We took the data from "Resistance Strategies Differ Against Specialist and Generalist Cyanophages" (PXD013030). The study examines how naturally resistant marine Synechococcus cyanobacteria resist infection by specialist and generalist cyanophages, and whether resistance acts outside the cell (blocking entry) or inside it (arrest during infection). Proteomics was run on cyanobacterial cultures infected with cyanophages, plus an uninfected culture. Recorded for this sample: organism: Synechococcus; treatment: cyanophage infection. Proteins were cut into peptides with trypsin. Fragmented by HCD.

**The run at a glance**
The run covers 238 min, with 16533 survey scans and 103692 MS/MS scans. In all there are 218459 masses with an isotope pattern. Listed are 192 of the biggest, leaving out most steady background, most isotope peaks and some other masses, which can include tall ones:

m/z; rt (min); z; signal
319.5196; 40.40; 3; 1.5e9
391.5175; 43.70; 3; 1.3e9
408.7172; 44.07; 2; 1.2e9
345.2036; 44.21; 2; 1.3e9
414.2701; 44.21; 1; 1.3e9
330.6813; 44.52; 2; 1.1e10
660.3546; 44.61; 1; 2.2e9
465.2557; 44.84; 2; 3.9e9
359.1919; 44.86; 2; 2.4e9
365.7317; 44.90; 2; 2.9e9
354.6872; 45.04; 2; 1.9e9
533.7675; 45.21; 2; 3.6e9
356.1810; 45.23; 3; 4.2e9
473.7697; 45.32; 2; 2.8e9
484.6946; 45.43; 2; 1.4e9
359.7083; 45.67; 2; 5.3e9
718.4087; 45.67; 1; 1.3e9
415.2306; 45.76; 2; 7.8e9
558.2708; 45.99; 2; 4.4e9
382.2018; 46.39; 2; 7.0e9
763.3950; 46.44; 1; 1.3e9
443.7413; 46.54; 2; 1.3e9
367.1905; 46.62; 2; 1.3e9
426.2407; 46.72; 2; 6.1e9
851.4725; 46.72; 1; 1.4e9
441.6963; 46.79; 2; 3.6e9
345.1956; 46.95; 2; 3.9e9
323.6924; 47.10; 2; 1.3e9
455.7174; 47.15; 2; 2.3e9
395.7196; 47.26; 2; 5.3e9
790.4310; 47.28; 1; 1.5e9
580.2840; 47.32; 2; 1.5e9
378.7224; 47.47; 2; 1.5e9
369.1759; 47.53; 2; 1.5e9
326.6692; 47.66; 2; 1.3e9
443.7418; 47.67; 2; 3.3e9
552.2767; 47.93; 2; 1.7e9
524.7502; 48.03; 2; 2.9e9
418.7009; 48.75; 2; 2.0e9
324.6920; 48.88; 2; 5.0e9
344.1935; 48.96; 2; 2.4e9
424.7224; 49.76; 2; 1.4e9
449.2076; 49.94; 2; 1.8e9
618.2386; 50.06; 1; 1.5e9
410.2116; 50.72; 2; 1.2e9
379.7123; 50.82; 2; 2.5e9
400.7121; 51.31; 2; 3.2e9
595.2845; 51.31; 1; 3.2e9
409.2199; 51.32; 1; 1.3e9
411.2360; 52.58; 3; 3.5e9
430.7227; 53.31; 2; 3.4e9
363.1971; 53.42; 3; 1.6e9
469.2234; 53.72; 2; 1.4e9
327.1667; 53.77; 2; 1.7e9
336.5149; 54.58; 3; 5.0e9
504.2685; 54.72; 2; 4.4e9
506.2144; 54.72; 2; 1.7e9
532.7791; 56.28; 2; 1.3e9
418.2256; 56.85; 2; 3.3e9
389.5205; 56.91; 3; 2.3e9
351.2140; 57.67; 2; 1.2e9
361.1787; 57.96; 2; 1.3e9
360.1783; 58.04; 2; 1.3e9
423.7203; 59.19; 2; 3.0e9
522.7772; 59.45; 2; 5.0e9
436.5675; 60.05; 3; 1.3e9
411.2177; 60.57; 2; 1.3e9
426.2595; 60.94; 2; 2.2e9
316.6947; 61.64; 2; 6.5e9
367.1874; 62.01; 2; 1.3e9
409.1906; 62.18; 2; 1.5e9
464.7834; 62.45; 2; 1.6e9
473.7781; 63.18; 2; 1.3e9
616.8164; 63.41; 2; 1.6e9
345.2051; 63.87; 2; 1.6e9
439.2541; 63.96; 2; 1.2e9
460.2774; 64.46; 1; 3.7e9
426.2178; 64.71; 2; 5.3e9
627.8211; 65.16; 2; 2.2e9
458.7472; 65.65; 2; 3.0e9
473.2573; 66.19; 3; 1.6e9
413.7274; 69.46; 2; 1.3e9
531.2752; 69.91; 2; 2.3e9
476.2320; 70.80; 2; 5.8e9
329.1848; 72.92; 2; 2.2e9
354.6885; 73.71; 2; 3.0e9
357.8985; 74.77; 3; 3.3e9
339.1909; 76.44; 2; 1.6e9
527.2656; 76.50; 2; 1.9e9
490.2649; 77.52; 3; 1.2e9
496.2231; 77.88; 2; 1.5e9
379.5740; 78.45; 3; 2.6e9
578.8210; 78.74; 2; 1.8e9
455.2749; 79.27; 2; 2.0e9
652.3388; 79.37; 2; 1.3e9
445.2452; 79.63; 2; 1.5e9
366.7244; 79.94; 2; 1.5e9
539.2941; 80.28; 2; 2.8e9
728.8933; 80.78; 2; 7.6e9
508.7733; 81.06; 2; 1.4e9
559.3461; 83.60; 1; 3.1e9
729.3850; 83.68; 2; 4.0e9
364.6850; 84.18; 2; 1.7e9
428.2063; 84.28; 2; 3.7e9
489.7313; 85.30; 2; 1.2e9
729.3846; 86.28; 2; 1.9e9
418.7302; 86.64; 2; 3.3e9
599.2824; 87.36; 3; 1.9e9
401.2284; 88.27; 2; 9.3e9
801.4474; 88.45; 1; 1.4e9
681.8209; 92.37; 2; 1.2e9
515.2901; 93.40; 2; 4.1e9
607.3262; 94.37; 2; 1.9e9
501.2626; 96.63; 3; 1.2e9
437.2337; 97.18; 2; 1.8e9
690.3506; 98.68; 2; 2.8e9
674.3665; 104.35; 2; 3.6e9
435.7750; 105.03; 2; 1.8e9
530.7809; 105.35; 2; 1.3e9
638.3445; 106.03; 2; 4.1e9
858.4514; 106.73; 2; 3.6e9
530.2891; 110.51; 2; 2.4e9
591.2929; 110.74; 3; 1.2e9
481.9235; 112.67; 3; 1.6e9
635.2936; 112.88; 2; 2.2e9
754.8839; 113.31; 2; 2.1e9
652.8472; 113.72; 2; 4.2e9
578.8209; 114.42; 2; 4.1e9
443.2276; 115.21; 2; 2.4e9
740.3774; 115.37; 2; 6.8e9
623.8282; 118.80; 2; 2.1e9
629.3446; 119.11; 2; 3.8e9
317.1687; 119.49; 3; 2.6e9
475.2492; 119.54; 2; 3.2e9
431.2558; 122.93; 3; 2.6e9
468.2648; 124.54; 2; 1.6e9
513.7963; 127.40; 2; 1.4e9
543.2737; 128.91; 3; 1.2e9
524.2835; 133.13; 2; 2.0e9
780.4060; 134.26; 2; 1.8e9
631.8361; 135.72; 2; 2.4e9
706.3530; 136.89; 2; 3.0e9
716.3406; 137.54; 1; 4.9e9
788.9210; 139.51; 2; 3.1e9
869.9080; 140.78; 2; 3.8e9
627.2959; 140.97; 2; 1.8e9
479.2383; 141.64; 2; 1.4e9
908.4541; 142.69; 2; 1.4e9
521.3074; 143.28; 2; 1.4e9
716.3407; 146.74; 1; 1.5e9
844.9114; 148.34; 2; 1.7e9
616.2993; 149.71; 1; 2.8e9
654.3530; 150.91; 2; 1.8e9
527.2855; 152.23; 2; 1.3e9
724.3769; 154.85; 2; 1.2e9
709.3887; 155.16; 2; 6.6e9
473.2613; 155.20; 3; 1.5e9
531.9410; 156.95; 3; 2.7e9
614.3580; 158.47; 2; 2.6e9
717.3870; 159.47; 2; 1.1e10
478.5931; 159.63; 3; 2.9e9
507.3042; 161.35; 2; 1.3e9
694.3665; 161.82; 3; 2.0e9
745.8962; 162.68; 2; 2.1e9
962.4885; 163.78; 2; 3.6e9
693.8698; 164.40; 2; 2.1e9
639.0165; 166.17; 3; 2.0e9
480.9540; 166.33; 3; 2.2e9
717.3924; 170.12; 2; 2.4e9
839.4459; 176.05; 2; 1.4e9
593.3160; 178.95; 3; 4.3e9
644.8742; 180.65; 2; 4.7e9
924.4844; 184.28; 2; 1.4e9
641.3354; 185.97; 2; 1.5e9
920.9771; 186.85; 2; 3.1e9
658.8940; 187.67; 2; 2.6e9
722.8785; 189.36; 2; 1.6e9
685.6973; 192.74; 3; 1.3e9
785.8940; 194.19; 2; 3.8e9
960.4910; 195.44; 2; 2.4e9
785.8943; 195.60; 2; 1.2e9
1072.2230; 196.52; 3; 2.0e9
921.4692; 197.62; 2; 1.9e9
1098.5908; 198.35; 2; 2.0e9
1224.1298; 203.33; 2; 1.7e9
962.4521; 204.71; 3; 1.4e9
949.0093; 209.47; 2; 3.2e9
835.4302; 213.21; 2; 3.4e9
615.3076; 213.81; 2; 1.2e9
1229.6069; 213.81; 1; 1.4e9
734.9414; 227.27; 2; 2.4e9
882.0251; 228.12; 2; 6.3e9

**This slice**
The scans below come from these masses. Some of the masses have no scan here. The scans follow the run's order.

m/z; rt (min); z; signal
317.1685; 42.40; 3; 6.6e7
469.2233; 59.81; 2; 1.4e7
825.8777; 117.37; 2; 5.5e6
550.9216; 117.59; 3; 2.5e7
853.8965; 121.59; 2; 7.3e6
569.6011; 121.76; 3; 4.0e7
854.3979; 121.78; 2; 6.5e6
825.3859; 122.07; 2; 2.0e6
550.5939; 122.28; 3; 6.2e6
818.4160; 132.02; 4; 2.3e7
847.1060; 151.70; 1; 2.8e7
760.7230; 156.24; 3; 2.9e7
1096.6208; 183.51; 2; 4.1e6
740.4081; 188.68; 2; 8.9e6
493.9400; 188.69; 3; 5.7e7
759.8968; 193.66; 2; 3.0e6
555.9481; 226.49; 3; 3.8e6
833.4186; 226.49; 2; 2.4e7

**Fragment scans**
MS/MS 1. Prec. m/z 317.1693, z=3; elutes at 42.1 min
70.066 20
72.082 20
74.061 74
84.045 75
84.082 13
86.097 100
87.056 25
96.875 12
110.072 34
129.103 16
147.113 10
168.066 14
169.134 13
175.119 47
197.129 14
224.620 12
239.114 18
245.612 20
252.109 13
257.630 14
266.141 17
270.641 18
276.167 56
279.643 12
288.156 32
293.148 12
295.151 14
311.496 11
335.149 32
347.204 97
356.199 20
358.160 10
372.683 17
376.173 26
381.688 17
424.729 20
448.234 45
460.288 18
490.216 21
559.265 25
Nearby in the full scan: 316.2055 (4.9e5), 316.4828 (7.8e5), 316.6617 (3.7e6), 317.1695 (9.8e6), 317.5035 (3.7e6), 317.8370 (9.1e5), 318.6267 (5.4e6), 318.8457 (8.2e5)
Fragment ions:
| m/z | ion |
|---|---|
| 74.06 | a1 |
| 86.10 | immonium L/I |
| 87.06 | immonium N |
| 110.07 | immonium H |
| 175.12 | y1 |
| 239.11 | b2 |
| 245.61 | b4++ |
| 252.11 | HN internal |
| 276.17 | y2 |
| 293.15 | b5-H2O++ |
| 311.50 | prec-NH3+++ |
| 347.20 | y3 |
| 356.20 | y6++ |
| 358.16 | b3-H2O |
| 376.17 | b3 |
| 424.73 | y7++ |
| 460.29 | y4 |
| 490.22 | b4 |
First choice: THHNLATR
Posterior probability: 99%

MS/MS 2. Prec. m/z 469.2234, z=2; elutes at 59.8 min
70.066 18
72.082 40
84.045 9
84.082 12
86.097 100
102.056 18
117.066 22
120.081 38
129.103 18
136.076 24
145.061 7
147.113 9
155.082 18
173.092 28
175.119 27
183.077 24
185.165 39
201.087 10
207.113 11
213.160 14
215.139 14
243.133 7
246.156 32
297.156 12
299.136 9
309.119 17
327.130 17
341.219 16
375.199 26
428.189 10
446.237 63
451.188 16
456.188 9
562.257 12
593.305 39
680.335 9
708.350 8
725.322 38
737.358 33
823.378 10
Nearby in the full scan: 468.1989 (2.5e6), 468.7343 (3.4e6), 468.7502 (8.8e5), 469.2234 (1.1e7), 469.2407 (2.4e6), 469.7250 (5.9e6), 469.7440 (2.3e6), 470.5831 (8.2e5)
Fragment ions:
| m/z | ion |
|---|---|
| 84.05 | immonium E-H2O |
| 102.06 | a1 |
| 117.07 | GS-CO internal |
| 120.08 | immonium F |
| 145.06 | GS internal |
| 173.09 | a2 |
| 175.12 | y1 |
| 183.08 | b2-H2O |
| 201.09 | b2 |
| 246.16 | y2 |
| 297.16 | y5++ |
| 327.13 | b4-H2O |
| 375.20 | y3 |
| 446.24 | y4 |
| 593.31 | y5 |
| 680.34 | y6 |
| 737.36 | y7 |
First choice: EAGSFAEAR
Posterior probability: 99%

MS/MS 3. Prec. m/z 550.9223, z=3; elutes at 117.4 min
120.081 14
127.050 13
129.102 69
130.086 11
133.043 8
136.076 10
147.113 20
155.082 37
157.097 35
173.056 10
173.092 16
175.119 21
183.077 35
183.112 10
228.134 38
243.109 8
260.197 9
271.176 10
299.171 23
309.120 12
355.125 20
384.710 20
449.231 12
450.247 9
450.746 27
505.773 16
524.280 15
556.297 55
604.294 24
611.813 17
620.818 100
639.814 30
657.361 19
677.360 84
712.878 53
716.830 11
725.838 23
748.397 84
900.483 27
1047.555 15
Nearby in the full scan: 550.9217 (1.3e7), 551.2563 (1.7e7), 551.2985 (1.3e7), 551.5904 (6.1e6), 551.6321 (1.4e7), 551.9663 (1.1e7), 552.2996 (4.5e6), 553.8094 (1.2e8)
Fragment ions:
| m/z | ion |
|---|---|
| 120.08 | immonium F |
| 129.10 | y1-H2O |
| 130.09 | y1-NH3 |
| 133.04 | immonium C(cam) |
| 136.08 | immonium Y |
| 147.11 | y1 |
| 173.09 | a2 |
| 183.08 | b2-H2O |
| 260.20 | y2 |
| 355.13 | b4-H2O |
| 450.75 | y7++ |
| 524.28 | y8++ |
| 604.29 | y9++ |
| 639.81 | y10++ |
| 657.36 | y5 |
| 716.83 | y12-H2O++ |
| 725.84 | y12++ |
| 900.48 | y7 |
| 1047.56 | y8 |
First choice: EAGDAC[Carbamidomethyl]FN[Deamidated]KYAYLK
Posterior probability: 99%

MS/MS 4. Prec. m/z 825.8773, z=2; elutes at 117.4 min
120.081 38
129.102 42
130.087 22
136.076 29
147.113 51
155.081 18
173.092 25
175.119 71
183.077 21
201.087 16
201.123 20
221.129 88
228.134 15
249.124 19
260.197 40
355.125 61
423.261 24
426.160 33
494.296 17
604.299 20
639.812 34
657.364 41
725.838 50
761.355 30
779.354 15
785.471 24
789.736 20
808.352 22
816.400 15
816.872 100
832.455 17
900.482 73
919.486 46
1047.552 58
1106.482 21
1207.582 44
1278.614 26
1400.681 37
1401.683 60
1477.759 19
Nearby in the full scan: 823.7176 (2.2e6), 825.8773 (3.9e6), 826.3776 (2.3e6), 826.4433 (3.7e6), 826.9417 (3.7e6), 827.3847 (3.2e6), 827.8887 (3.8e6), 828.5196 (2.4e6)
The same neutral mass as scan 3, in a different charge state and at about the same time. Recurring here: scan 3's y1, y2, y5, y7, y8, y9++, y10++ and y12++.
Fragment ions:
| m/z | ion |
|---|---|
| 120.08 | immonium F |
| 129.10 | y1-H2O |
| 130.09 | y1-NH3 |
| 136.08 | immonium Y |
| 147.11 | y1 |
| 173.09 | a2 |
| 183.08 | b2-H2O |
| 201.09 | b2 |
| 260.20 | y2 |
| 355.13 | b4-H2O |
| 423.26 | y3 |
| 426.16 | b5-H2O |
| 494.30 | y4 |
| 604.30 | y9++ |
| 639.81 | y10++ |
| 657.36 | y5 |
| 725.84 | y12++ |
| 761.36 | y13++ |
| 816.87 | prec-H2O++ |
| 900.48 | y7 |
| 1047.55 | y8 |
| 1207.58 | y9 |
| 1278.61 | y10 |
First choice: EAGDAC[Carbamidomethyl]FN[Deamidated]KYAYLK
Posterior probability: 99%

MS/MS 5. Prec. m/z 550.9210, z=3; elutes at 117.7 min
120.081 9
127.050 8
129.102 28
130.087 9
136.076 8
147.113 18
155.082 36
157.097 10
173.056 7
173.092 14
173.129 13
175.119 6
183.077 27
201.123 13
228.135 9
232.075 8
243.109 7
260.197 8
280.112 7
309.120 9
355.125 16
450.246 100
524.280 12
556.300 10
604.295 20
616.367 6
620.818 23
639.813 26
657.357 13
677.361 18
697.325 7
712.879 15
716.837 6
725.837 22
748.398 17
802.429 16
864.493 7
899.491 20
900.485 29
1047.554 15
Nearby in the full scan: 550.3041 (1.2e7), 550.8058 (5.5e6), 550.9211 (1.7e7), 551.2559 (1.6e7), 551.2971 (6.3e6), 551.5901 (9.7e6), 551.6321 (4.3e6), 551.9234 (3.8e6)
The same neutral mass as scan 4, in a different charge state and at about the same time. The peaks in common include that scan's y1, y2, y5, y7, y8, y9++, y10++ and y12++.
Fragment ions:
| m/z | ion |
|---|---|
| 120.08 | immonium F |
| 129.10 | y1-H2O |
| 130.09 | y1-NH3 |
| 136.08 | immonium Y |
| 147.11 | y1 |
| 173.09 | a2 |
| 183.08 | b2-H2O |
| 260.20 | y2 |
| 355.13 | b4-H2O |
| 524.28 | y8++ |
| 604.30 | y9++ |
| 639.81 | y10++ |
| 657.36 | y5 |
| 697.33 | y11++ |
| 716.84 | y12-H2O++ |
| 725.84 | y12++ |
| 900.49 | y7 |
| 1047.55 | y8 |
First choice: EAGDAC[Carbamidomethyl]FN[Deamidated]KYAYLK
Posterior probability: 98%

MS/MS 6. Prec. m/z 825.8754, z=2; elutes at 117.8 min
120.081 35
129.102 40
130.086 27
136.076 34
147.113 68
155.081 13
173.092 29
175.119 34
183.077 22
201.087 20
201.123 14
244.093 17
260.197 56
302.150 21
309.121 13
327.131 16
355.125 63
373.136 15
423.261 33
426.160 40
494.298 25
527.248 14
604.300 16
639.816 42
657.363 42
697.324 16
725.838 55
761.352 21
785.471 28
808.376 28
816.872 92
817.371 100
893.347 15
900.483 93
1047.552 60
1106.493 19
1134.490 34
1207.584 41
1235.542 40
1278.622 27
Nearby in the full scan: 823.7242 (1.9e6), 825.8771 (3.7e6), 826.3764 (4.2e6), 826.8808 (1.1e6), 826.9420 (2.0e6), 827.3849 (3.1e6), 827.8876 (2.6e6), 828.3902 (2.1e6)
The same precursor as scan 4 and at about the same time. Recurring here: scan 4's y7, y8, y9, y9++, y10, y10++, y12++ and y13++.
Fragment ions:
| m/z | ion |
|---|---|
| 120.08 | immonium F |
| 129.10 | y1-H2O |
| 130.09 | y1-NH3 |
| 136.08 | immonium Y |
| 147.11 | y1 |
| 173.09 | a2 |
| 183.08 | b2-H2O |
| 201.09 | b2 |
| 244.09 | AGD internal |
| 260.20 | y2 |
| 355.13 | b4-H2O |
| 373.14 | b4 |
| 423.26 | y3 |
| 426.16 | b5-H2O |
| 494.30 | y4 |
| 604.30 | y9++ |
| 639.82 | y10++ |
| 657.36 | y5 |
| 697.32 | y11++ |
| 725.84 | y12++ |
| 761.35 | y13++ |
| 816.87 | prec-H2O++ |
| 817.37 | prec-NH3++ |
| 900.48 | y7 |
| 1047.55 | y8 |
| 1207.58 | y9 |
| 1278.62 | y10 |
First choice: EAGDAC[Carbamidomethyl]FN[Deamidated]KYAYLK
Posterior probability: 99%

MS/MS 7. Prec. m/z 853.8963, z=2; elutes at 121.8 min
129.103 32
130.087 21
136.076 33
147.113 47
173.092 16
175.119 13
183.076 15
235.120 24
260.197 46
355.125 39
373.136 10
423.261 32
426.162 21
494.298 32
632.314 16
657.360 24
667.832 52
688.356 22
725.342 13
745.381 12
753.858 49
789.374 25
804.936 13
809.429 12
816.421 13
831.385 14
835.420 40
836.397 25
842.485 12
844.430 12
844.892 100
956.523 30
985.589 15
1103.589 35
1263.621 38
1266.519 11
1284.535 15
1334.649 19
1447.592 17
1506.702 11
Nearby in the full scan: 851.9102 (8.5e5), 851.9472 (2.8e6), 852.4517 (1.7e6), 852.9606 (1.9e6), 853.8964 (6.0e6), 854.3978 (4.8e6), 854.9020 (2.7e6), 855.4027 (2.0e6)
Against scan 3, this peptide measures about 56.03 Da heavier. The peaks in common include that scan's y1, y2 and y5. Moved by the same mass, divided by the ion's charge: that scan's y7 to 956.52, y8 to 1103.59, y9++ to 632.31, y10++ to 667.83, y12++ to 753.86.
Fragment ions:
| m/z | ion |
|---|---|
| 129.10 | y1-H2O |
| 130.09 | y1-NH3 |
| 136.08 | immonium Y |
| 147.11 | y1 |
| 173.09 | a2 |
| 183.08 | b2-H2O |
| 260.20 | y2 |
| 355.13 | b4-H2O |
| 373.14 | b4 |
| 423.26 | y3 |
| 426.16 | b5-H2O |
| 494.30 | y4 |
| 632.31 | y9++ |
| 657.36 | y5 |
| 667.83 | y10++ |
| 725.34 | y11++ |
| 753.86 | y12++ |
| 789.37 | y13++ |
| 842.49 | y6 |
| 844.89 | prec-H2O++ |
| 956.52 | y7 |
| 1103.59 | y8 |
| 1263.62 | y9 |
| 1266.52 | b11-H2O |
| 1284.54 | b11 |
| 1334.65 | y10 |
| 1447.59 | b12 |
| 1506.70 | y12 |
First choice: EAGDAC[Carbamidomethyl]FNK[Carbamidomethyl]YAYLK
Posterior probability: 90%

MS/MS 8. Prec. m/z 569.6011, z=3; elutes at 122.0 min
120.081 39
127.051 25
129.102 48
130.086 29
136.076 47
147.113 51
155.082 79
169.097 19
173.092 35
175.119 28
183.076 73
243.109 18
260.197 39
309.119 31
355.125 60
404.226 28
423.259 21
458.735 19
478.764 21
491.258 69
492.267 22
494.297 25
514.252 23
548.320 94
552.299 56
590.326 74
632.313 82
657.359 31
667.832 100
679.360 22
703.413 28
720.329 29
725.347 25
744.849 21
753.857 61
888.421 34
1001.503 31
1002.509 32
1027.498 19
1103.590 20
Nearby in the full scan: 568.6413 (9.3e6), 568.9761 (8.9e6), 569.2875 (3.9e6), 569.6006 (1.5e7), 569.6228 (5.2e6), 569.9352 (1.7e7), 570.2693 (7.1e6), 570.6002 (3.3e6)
Same neutral mass as scan 7, at another charge and at about the same time. Shared peaks include scan 7's y3, y4, y5, y8, y9++, y10++, y11++ and y12++.
Fragment ions:
| m/z | ion |
|---|---|
| 120.08 | immonium F |
| 129.10 | y1-H2O |
| 130.09 | y1-NH3 |
| 136.08 | immonium Y |
| 147.11 | y1 |
| 173.09 | a2 |
| 183.08 | b2-H2O |
| 260.20 | y2 |
| 355.13 | b4-H2O |
| 423.26 | y3 |
| 478.76 | y7++ |
| 494.30 | y4 |
| 552.30 | y8++ |
| 632.31 | y9++ |
| 657.36 | y5 |
| 667.83 | y10++ |
| 725.35 | y11++ |
| 744.85 | y12-H2O++ |
| 753.86 | y12++ |
| 1103.59 | y8 |
First choice: EAGDAC[Carbamidomethyl]FNK[Carbamidomethyl]YAYLK
Posterior probability: 75%
Other possibilities: none of these (prob. 25%)

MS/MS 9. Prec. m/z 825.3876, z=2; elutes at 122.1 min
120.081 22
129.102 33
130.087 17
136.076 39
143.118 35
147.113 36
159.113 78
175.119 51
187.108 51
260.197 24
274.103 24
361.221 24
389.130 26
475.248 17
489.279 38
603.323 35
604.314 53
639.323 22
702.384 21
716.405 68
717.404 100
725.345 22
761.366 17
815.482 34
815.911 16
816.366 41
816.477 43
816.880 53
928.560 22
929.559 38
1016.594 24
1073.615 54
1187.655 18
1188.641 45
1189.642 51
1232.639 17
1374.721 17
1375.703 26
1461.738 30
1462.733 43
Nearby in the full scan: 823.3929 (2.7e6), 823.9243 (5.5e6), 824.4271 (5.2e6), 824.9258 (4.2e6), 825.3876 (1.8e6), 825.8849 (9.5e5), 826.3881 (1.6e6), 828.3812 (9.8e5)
Against scan 7, this peptide measures about 57.02 Da lighter. The peaks in common include that scan's y1 and y2. Shifted by that mass, divided by the ion's charge: that scan's y10++ to 639.32, y12++ to 725.35.
Fragment ions:
| m/z | ion |
|---|---|
| 120.08 | immonium F |
| 129.10 | y1-H2O |
| 130.09 | y1-NH3 |
| 136.08 | immonium Y |
| 147.11 | y1 |
| 260.20 | y2 |
| 639.32 | y10++ |
| 725.35 | y12++ |
| 816.37 | prec-H2O++ |
| 816.88 | prec-NH3++ |
First choice: EAGDAC[Carbamidomethyl]FNKYAYLK
Posterior probability: 90%
Probable second peptide in the scan: SVSGEDGSLVLNQSVR/2 at m/z 823.92, with y1 175.12, b2 187.11, y3 361.22, y4 489.28, y5 603.32, y6 716.41, y8 928.56

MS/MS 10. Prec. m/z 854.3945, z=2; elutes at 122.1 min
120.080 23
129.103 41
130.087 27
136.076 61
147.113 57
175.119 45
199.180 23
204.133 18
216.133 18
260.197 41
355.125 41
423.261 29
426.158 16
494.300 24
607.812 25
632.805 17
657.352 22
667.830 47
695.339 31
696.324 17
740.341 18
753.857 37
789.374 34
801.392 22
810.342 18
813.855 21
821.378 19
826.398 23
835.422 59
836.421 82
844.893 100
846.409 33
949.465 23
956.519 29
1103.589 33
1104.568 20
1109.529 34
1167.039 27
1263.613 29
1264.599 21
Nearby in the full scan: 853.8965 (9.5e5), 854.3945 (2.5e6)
Fragment ions:
| m/z | ion |
|---|---|
| 120.08 | immonium F |
| 129.10 | y1-H2O |
| 130.09 | y1-NH3 |
| 136.08 | immonium Y |
| 147.11 | y1 |
| 260.20 | y2 |
| 355.13 | b4-H2O |
| 423.26 | y3 |
| 426.16 | b5-H2O |
| 494.30 | y4 |
| 632.81 | y9++ |
| 657.35 | y5 |
| 1104.57 | y8 |
| 1264.60 | y9 |
First choice: EAGDAC[Carbamidomethyl]FNK[Carboxymethyl]YAYLK
Posterior probability: 40%
Other possibilities: none of these (prob. 60%)

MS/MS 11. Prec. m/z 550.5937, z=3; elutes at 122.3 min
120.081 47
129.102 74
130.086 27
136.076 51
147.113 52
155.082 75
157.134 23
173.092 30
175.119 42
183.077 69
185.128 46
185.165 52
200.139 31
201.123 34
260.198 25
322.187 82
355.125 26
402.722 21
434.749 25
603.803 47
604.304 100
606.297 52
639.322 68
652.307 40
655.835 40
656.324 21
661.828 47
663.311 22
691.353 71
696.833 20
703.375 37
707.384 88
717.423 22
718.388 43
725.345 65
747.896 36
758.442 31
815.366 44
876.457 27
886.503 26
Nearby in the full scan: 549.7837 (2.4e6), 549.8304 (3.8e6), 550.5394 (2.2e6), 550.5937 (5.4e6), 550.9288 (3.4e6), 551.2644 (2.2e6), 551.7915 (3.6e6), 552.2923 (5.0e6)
Same neutral mass as scan 9, in a different charge state and at about the same time. The peaks in common include scan 9's y1, y2, y10++ and y12++.
Fragment ions:
| m/z | ion |
|---|---|
| 120.08 | immonium F |
| 129.10 | y1-H2O |
| 130.09 | y1-NH3 |
| 136.08 | immonium Y |
| 147.11 | y1 |
| 173.09 | a2 |
| 183.08 | b2-H2O |
| 260.20 | y2 |
| 355.13 | b4-H2O |
| 603.80 | y9++ |
| 639.32 | y10++ |
| 696.83 | y11++ |
| 725.35 | y12++ |
First choice: EAGDAC[Carbamidomethyl]FNKYAYLK
Posterior probability: 90%

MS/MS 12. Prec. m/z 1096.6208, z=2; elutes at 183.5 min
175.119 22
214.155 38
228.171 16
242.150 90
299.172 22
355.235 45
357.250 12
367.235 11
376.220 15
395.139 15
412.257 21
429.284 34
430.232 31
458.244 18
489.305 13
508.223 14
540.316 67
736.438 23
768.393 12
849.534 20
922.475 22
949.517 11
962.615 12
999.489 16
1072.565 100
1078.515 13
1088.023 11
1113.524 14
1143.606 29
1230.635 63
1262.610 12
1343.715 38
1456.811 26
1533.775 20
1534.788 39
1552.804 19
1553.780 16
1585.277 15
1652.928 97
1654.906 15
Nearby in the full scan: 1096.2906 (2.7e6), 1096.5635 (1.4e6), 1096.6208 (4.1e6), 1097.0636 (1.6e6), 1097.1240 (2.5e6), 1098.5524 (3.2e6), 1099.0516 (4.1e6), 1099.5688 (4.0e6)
Fragment ions:
| m/z | ion |
|---|---|
| 214.16 | a2 |
| 242.15 | b2 |
| 299.17 | LGQ internal |
| 355.24 | b3 |
| 376.22 | y4 |
| 412.26 | b4 |
| 489.31 | y5 |
| 540.32 | b5 |
| 736.44 | b7 |
| 962.62 | b9 |
| 1072.57 | y11 |
| 1143.61 | y12 |
| 1230.64 | y13 |
| 1343.72 | y14 |
| 1456.81 | y15 |
| 1652.93 | y17 |
First choice: [Carbamidomethyl]-LALGQPVLLSAPGSENVIATGK
Posterior probability: 75%
Other possibilities: none of these (prob. 25%)

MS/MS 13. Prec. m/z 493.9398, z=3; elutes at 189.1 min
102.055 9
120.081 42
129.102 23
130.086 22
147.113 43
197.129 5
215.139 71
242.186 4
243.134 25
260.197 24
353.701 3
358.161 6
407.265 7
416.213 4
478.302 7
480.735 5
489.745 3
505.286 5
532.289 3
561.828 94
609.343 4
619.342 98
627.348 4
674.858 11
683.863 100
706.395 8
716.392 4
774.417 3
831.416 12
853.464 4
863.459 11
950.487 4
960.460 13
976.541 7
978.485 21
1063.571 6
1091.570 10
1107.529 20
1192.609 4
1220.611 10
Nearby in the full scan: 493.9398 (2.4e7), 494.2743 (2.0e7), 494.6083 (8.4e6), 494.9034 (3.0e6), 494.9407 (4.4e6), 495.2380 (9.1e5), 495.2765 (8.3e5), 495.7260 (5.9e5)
Fragment ions:
| m/z | ion |
|---|---|
| 102.06 | immonium E |
| 120.08 | immonium F |
| 129.10 | y1-H2O |
| 130.09 | y1-NH3 |
| 147.11 | y1 |
| 215.14 | a2 |
| 242.19 | y2-H2O |
| 243.13 | b2 |
| 260.20 | y2 |
| 353.70 | y6++ |
| 358.16 | b3 |
| 407.27 | y3 |
| 478.30 | y4 |
| 505.29 | y8++ |
| 532.29 | DIRF internal |
| 561.83 | y9++ |
| 609.34 | y5 |
| 619.34 | y10++ |
| 627.35 | b5 |
| 674.86 | y11-H2O++ |
| 683.86 | y11++ |
| 706.40 | y6 |
| 774.42 | b6 |
| 853.46 | y7 |
| 1220.61 | b10 |
First choice: LEDIRFPMAFIK
Posterior probability: 99%

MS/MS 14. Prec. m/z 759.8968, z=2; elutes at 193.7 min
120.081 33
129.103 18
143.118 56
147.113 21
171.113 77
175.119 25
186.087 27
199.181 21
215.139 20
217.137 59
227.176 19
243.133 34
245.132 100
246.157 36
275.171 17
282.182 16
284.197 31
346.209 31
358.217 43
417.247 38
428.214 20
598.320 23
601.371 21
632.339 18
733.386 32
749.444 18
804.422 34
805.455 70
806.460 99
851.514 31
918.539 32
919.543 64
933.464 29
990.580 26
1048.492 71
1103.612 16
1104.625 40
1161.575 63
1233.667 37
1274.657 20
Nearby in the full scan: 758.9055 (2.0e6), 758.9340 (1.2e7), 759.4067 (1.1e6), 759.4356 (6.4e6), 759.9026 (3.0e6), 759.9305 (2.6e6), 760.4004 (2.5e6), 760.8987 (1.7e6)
Fragment ions:
| m/z | ion |
|---|---|
| 175.12 | y1 |
| 217.14 | a2 |
| 245.13 | b2 |
| 246.16 | y2 |
| 358.22 | b3 |
| 632.34 | y6 |
| 733.39 | y7 |
| 804.42 | y8 |
| 933.46 | y9 |
| 1048.49 | y10 |
| 1161.58 | y11 |
| 1274.66 | y12 |
First choice: MLILDEATSALDAR
Posterior probability: 99%
Probable second peptide in the scan: AVIENALGFALAAQK/2 at m/z 758.43, with y1 147.11, b2 171.11, y2 275.17, b3 284.20, y3 346.21, y4 417.25, b6 598.32, y6 601.37, y8 805.46, y9 918.54

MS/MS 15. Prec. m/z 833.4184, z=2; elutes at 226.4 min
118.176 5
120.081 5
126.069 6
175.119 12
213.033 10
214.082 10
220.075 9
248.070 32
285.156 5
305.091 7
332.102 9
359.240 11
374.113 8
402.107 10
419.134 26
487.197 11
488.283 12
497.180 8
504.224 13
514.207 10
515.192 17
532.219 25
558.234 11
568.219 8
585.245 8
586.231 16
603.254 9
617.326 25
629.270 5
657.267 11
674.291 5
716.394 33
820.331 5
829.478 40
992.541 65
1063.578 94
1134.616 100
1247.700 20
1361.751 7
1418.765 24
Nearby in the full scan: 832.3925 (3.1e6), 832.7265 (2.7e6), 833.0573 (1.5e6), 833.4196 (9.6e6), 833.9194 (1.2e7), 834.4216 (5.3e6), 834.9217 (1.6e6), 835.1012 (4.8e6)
Fragment ions:
| m/z | ion |
|---|---|
| 175.12 | y1 |
| 220.08 | a2 |
| 248.07 | b2 |
| 285.16 | GNL internal |
| 305.09 | b3 |
| 332.10 | C[Carbamidomethyl]GN internal |
| 359.24 | y3 |
| 402.11 | b4-NH3 |
| 419.13 | b4 |
| 488.28 | y4 |
| 504.22 | a5 |
| 514.21 | b5-H2O |
| 515.19 | b5-NH3 |
| 532.22 | b5 |
| 585.25 | b6-H2O |
| 586.23 | b6-NH3 |
| 603.25 | b6 |
| 617.33 | y5 |
| 657.27 | b7-NH3 |
| 674.29 | b7 |
| 716.39 | y6 |
| 820.33 | b8-NH3 |
| 829.48 | y7 |
| 992.54 | y8 |
| 1063.58 | y9 |
| 1134.62 | y10 |
| 1247.70 | y11 |
| 1361.75 | y12 |
| 1418.77 | y13 |
First choice: SC[Carbamidomethyl]GNLAAYLVEEALR
Posterior probability: 99%

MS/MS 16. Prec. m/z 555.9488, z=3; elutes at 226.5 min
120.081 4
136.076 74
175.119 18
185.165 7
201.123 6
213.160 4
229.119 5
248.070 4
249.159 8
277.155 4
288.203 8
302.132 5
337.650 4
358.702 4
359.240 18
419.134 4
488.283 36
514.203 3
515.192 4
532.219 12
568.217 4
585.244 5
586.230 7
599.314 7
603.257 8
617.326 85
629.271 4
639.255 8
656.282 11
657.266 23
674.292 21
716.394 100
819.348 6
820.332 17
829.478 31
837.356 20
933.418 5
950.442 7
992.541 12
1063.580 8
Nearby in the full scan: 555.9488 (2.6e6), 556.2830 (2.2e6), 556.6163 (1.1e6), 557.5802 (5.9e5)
The same neutral mass as scan 15, at another charge and at about the same time. The peaks in common include scan 15's y1, y3, y4, y5, y6, y7, y8 and y9.
Fragment ions:
| m/z | ion |
|---|---|
| 136.08 | immonium Y |
| 175.12 | y1 |
| 185.17 | LV-CO internal |
| 201.12 | VE-CO internal |
| 213.16 | LV internal |
| 229.12 | VE internal |
| 248.07 | b2 |
| 249.16 | YL-CO internal |
| 277.16 | YL internal |
| 288.20 | y2 |
| 358.70 | y6++ |
| 359.24 | y3 |
| 419.13 | b4 |
| 488.28 | y4 |
| 514.20 | b5-H2O |
| 515.19 | b5-NH3 |
| 532.22 | b5 |
| 585.24 | b6-H2O |
| 586.23 | b6-NH3 |
| 599.31 | y5-H2O |
| 603.26 | b6 |
| 617.33 | y5 |
| 656.28 | b7-H2O |
| 657.27 | b7-NH3 |
| 674.29 | b7 |
| 716.39 | y6 |
| 819.35 | b8-H2O |
| 820.33 | b8-NH3 |
| 829.48 | y7 |
| 837.36 | b8 |
| 933.42 | b9-NH3 |
| 950.44 | b9 |
| 992.54 | y8 |
| 1063.58 | y9 |
First choice: SC[Carbamidomethyl]GNLAAYLVEEALR
Posterior probability: 99%

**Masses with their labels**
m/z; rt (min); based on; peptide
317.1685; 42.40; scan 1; THHNLATR
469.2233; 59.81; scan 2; EAGSFAEAR
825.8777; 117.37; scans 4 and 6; EAGDAC[Carbamidomethyl]FN[Deamidated]KYAYLK
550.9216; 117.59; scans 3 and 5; EAGDAC[Carbamidomethyl]FN[Deamidated]KYAYLK
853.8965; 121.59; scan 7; EAGDAC[Carbamidomethyl]FNK[Carbamidomethyl]YAYLK
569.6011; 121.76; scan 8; EAGDAC[Carbamidomethyl]FNK[Carbamidomethyl]YAYLK (uncertain)
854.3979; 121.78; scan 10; EAGDAC[Carbamidomethyl]FNK[Carboxymethyl]YAYLK (only a guess)
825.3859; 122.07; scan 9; EAGDAC[Carbamidomethyl]FNKYAYLK
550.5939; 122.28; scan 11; EAGDAC[Carbamidomethyl]FNKYAYLK
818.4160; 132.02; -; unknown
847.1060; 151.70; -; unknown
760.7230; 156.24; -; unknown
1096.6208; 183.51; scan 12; [Carbamidomethyl]-LALGQPVLLSAPGSENVIATGK (uncertain)
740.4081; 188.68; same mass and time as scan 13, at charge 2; LEDIRFPMAFIK
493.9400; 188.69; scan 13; LEDIRFPMAFIK
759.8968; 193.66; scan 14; MLILDEATSALDAR
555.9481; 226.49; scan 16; SC[Carbamidomethyl]GNLAAYLVEEALR
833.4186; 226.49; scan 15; SC[Carbamidomethyl]GNLAAYLVEEALR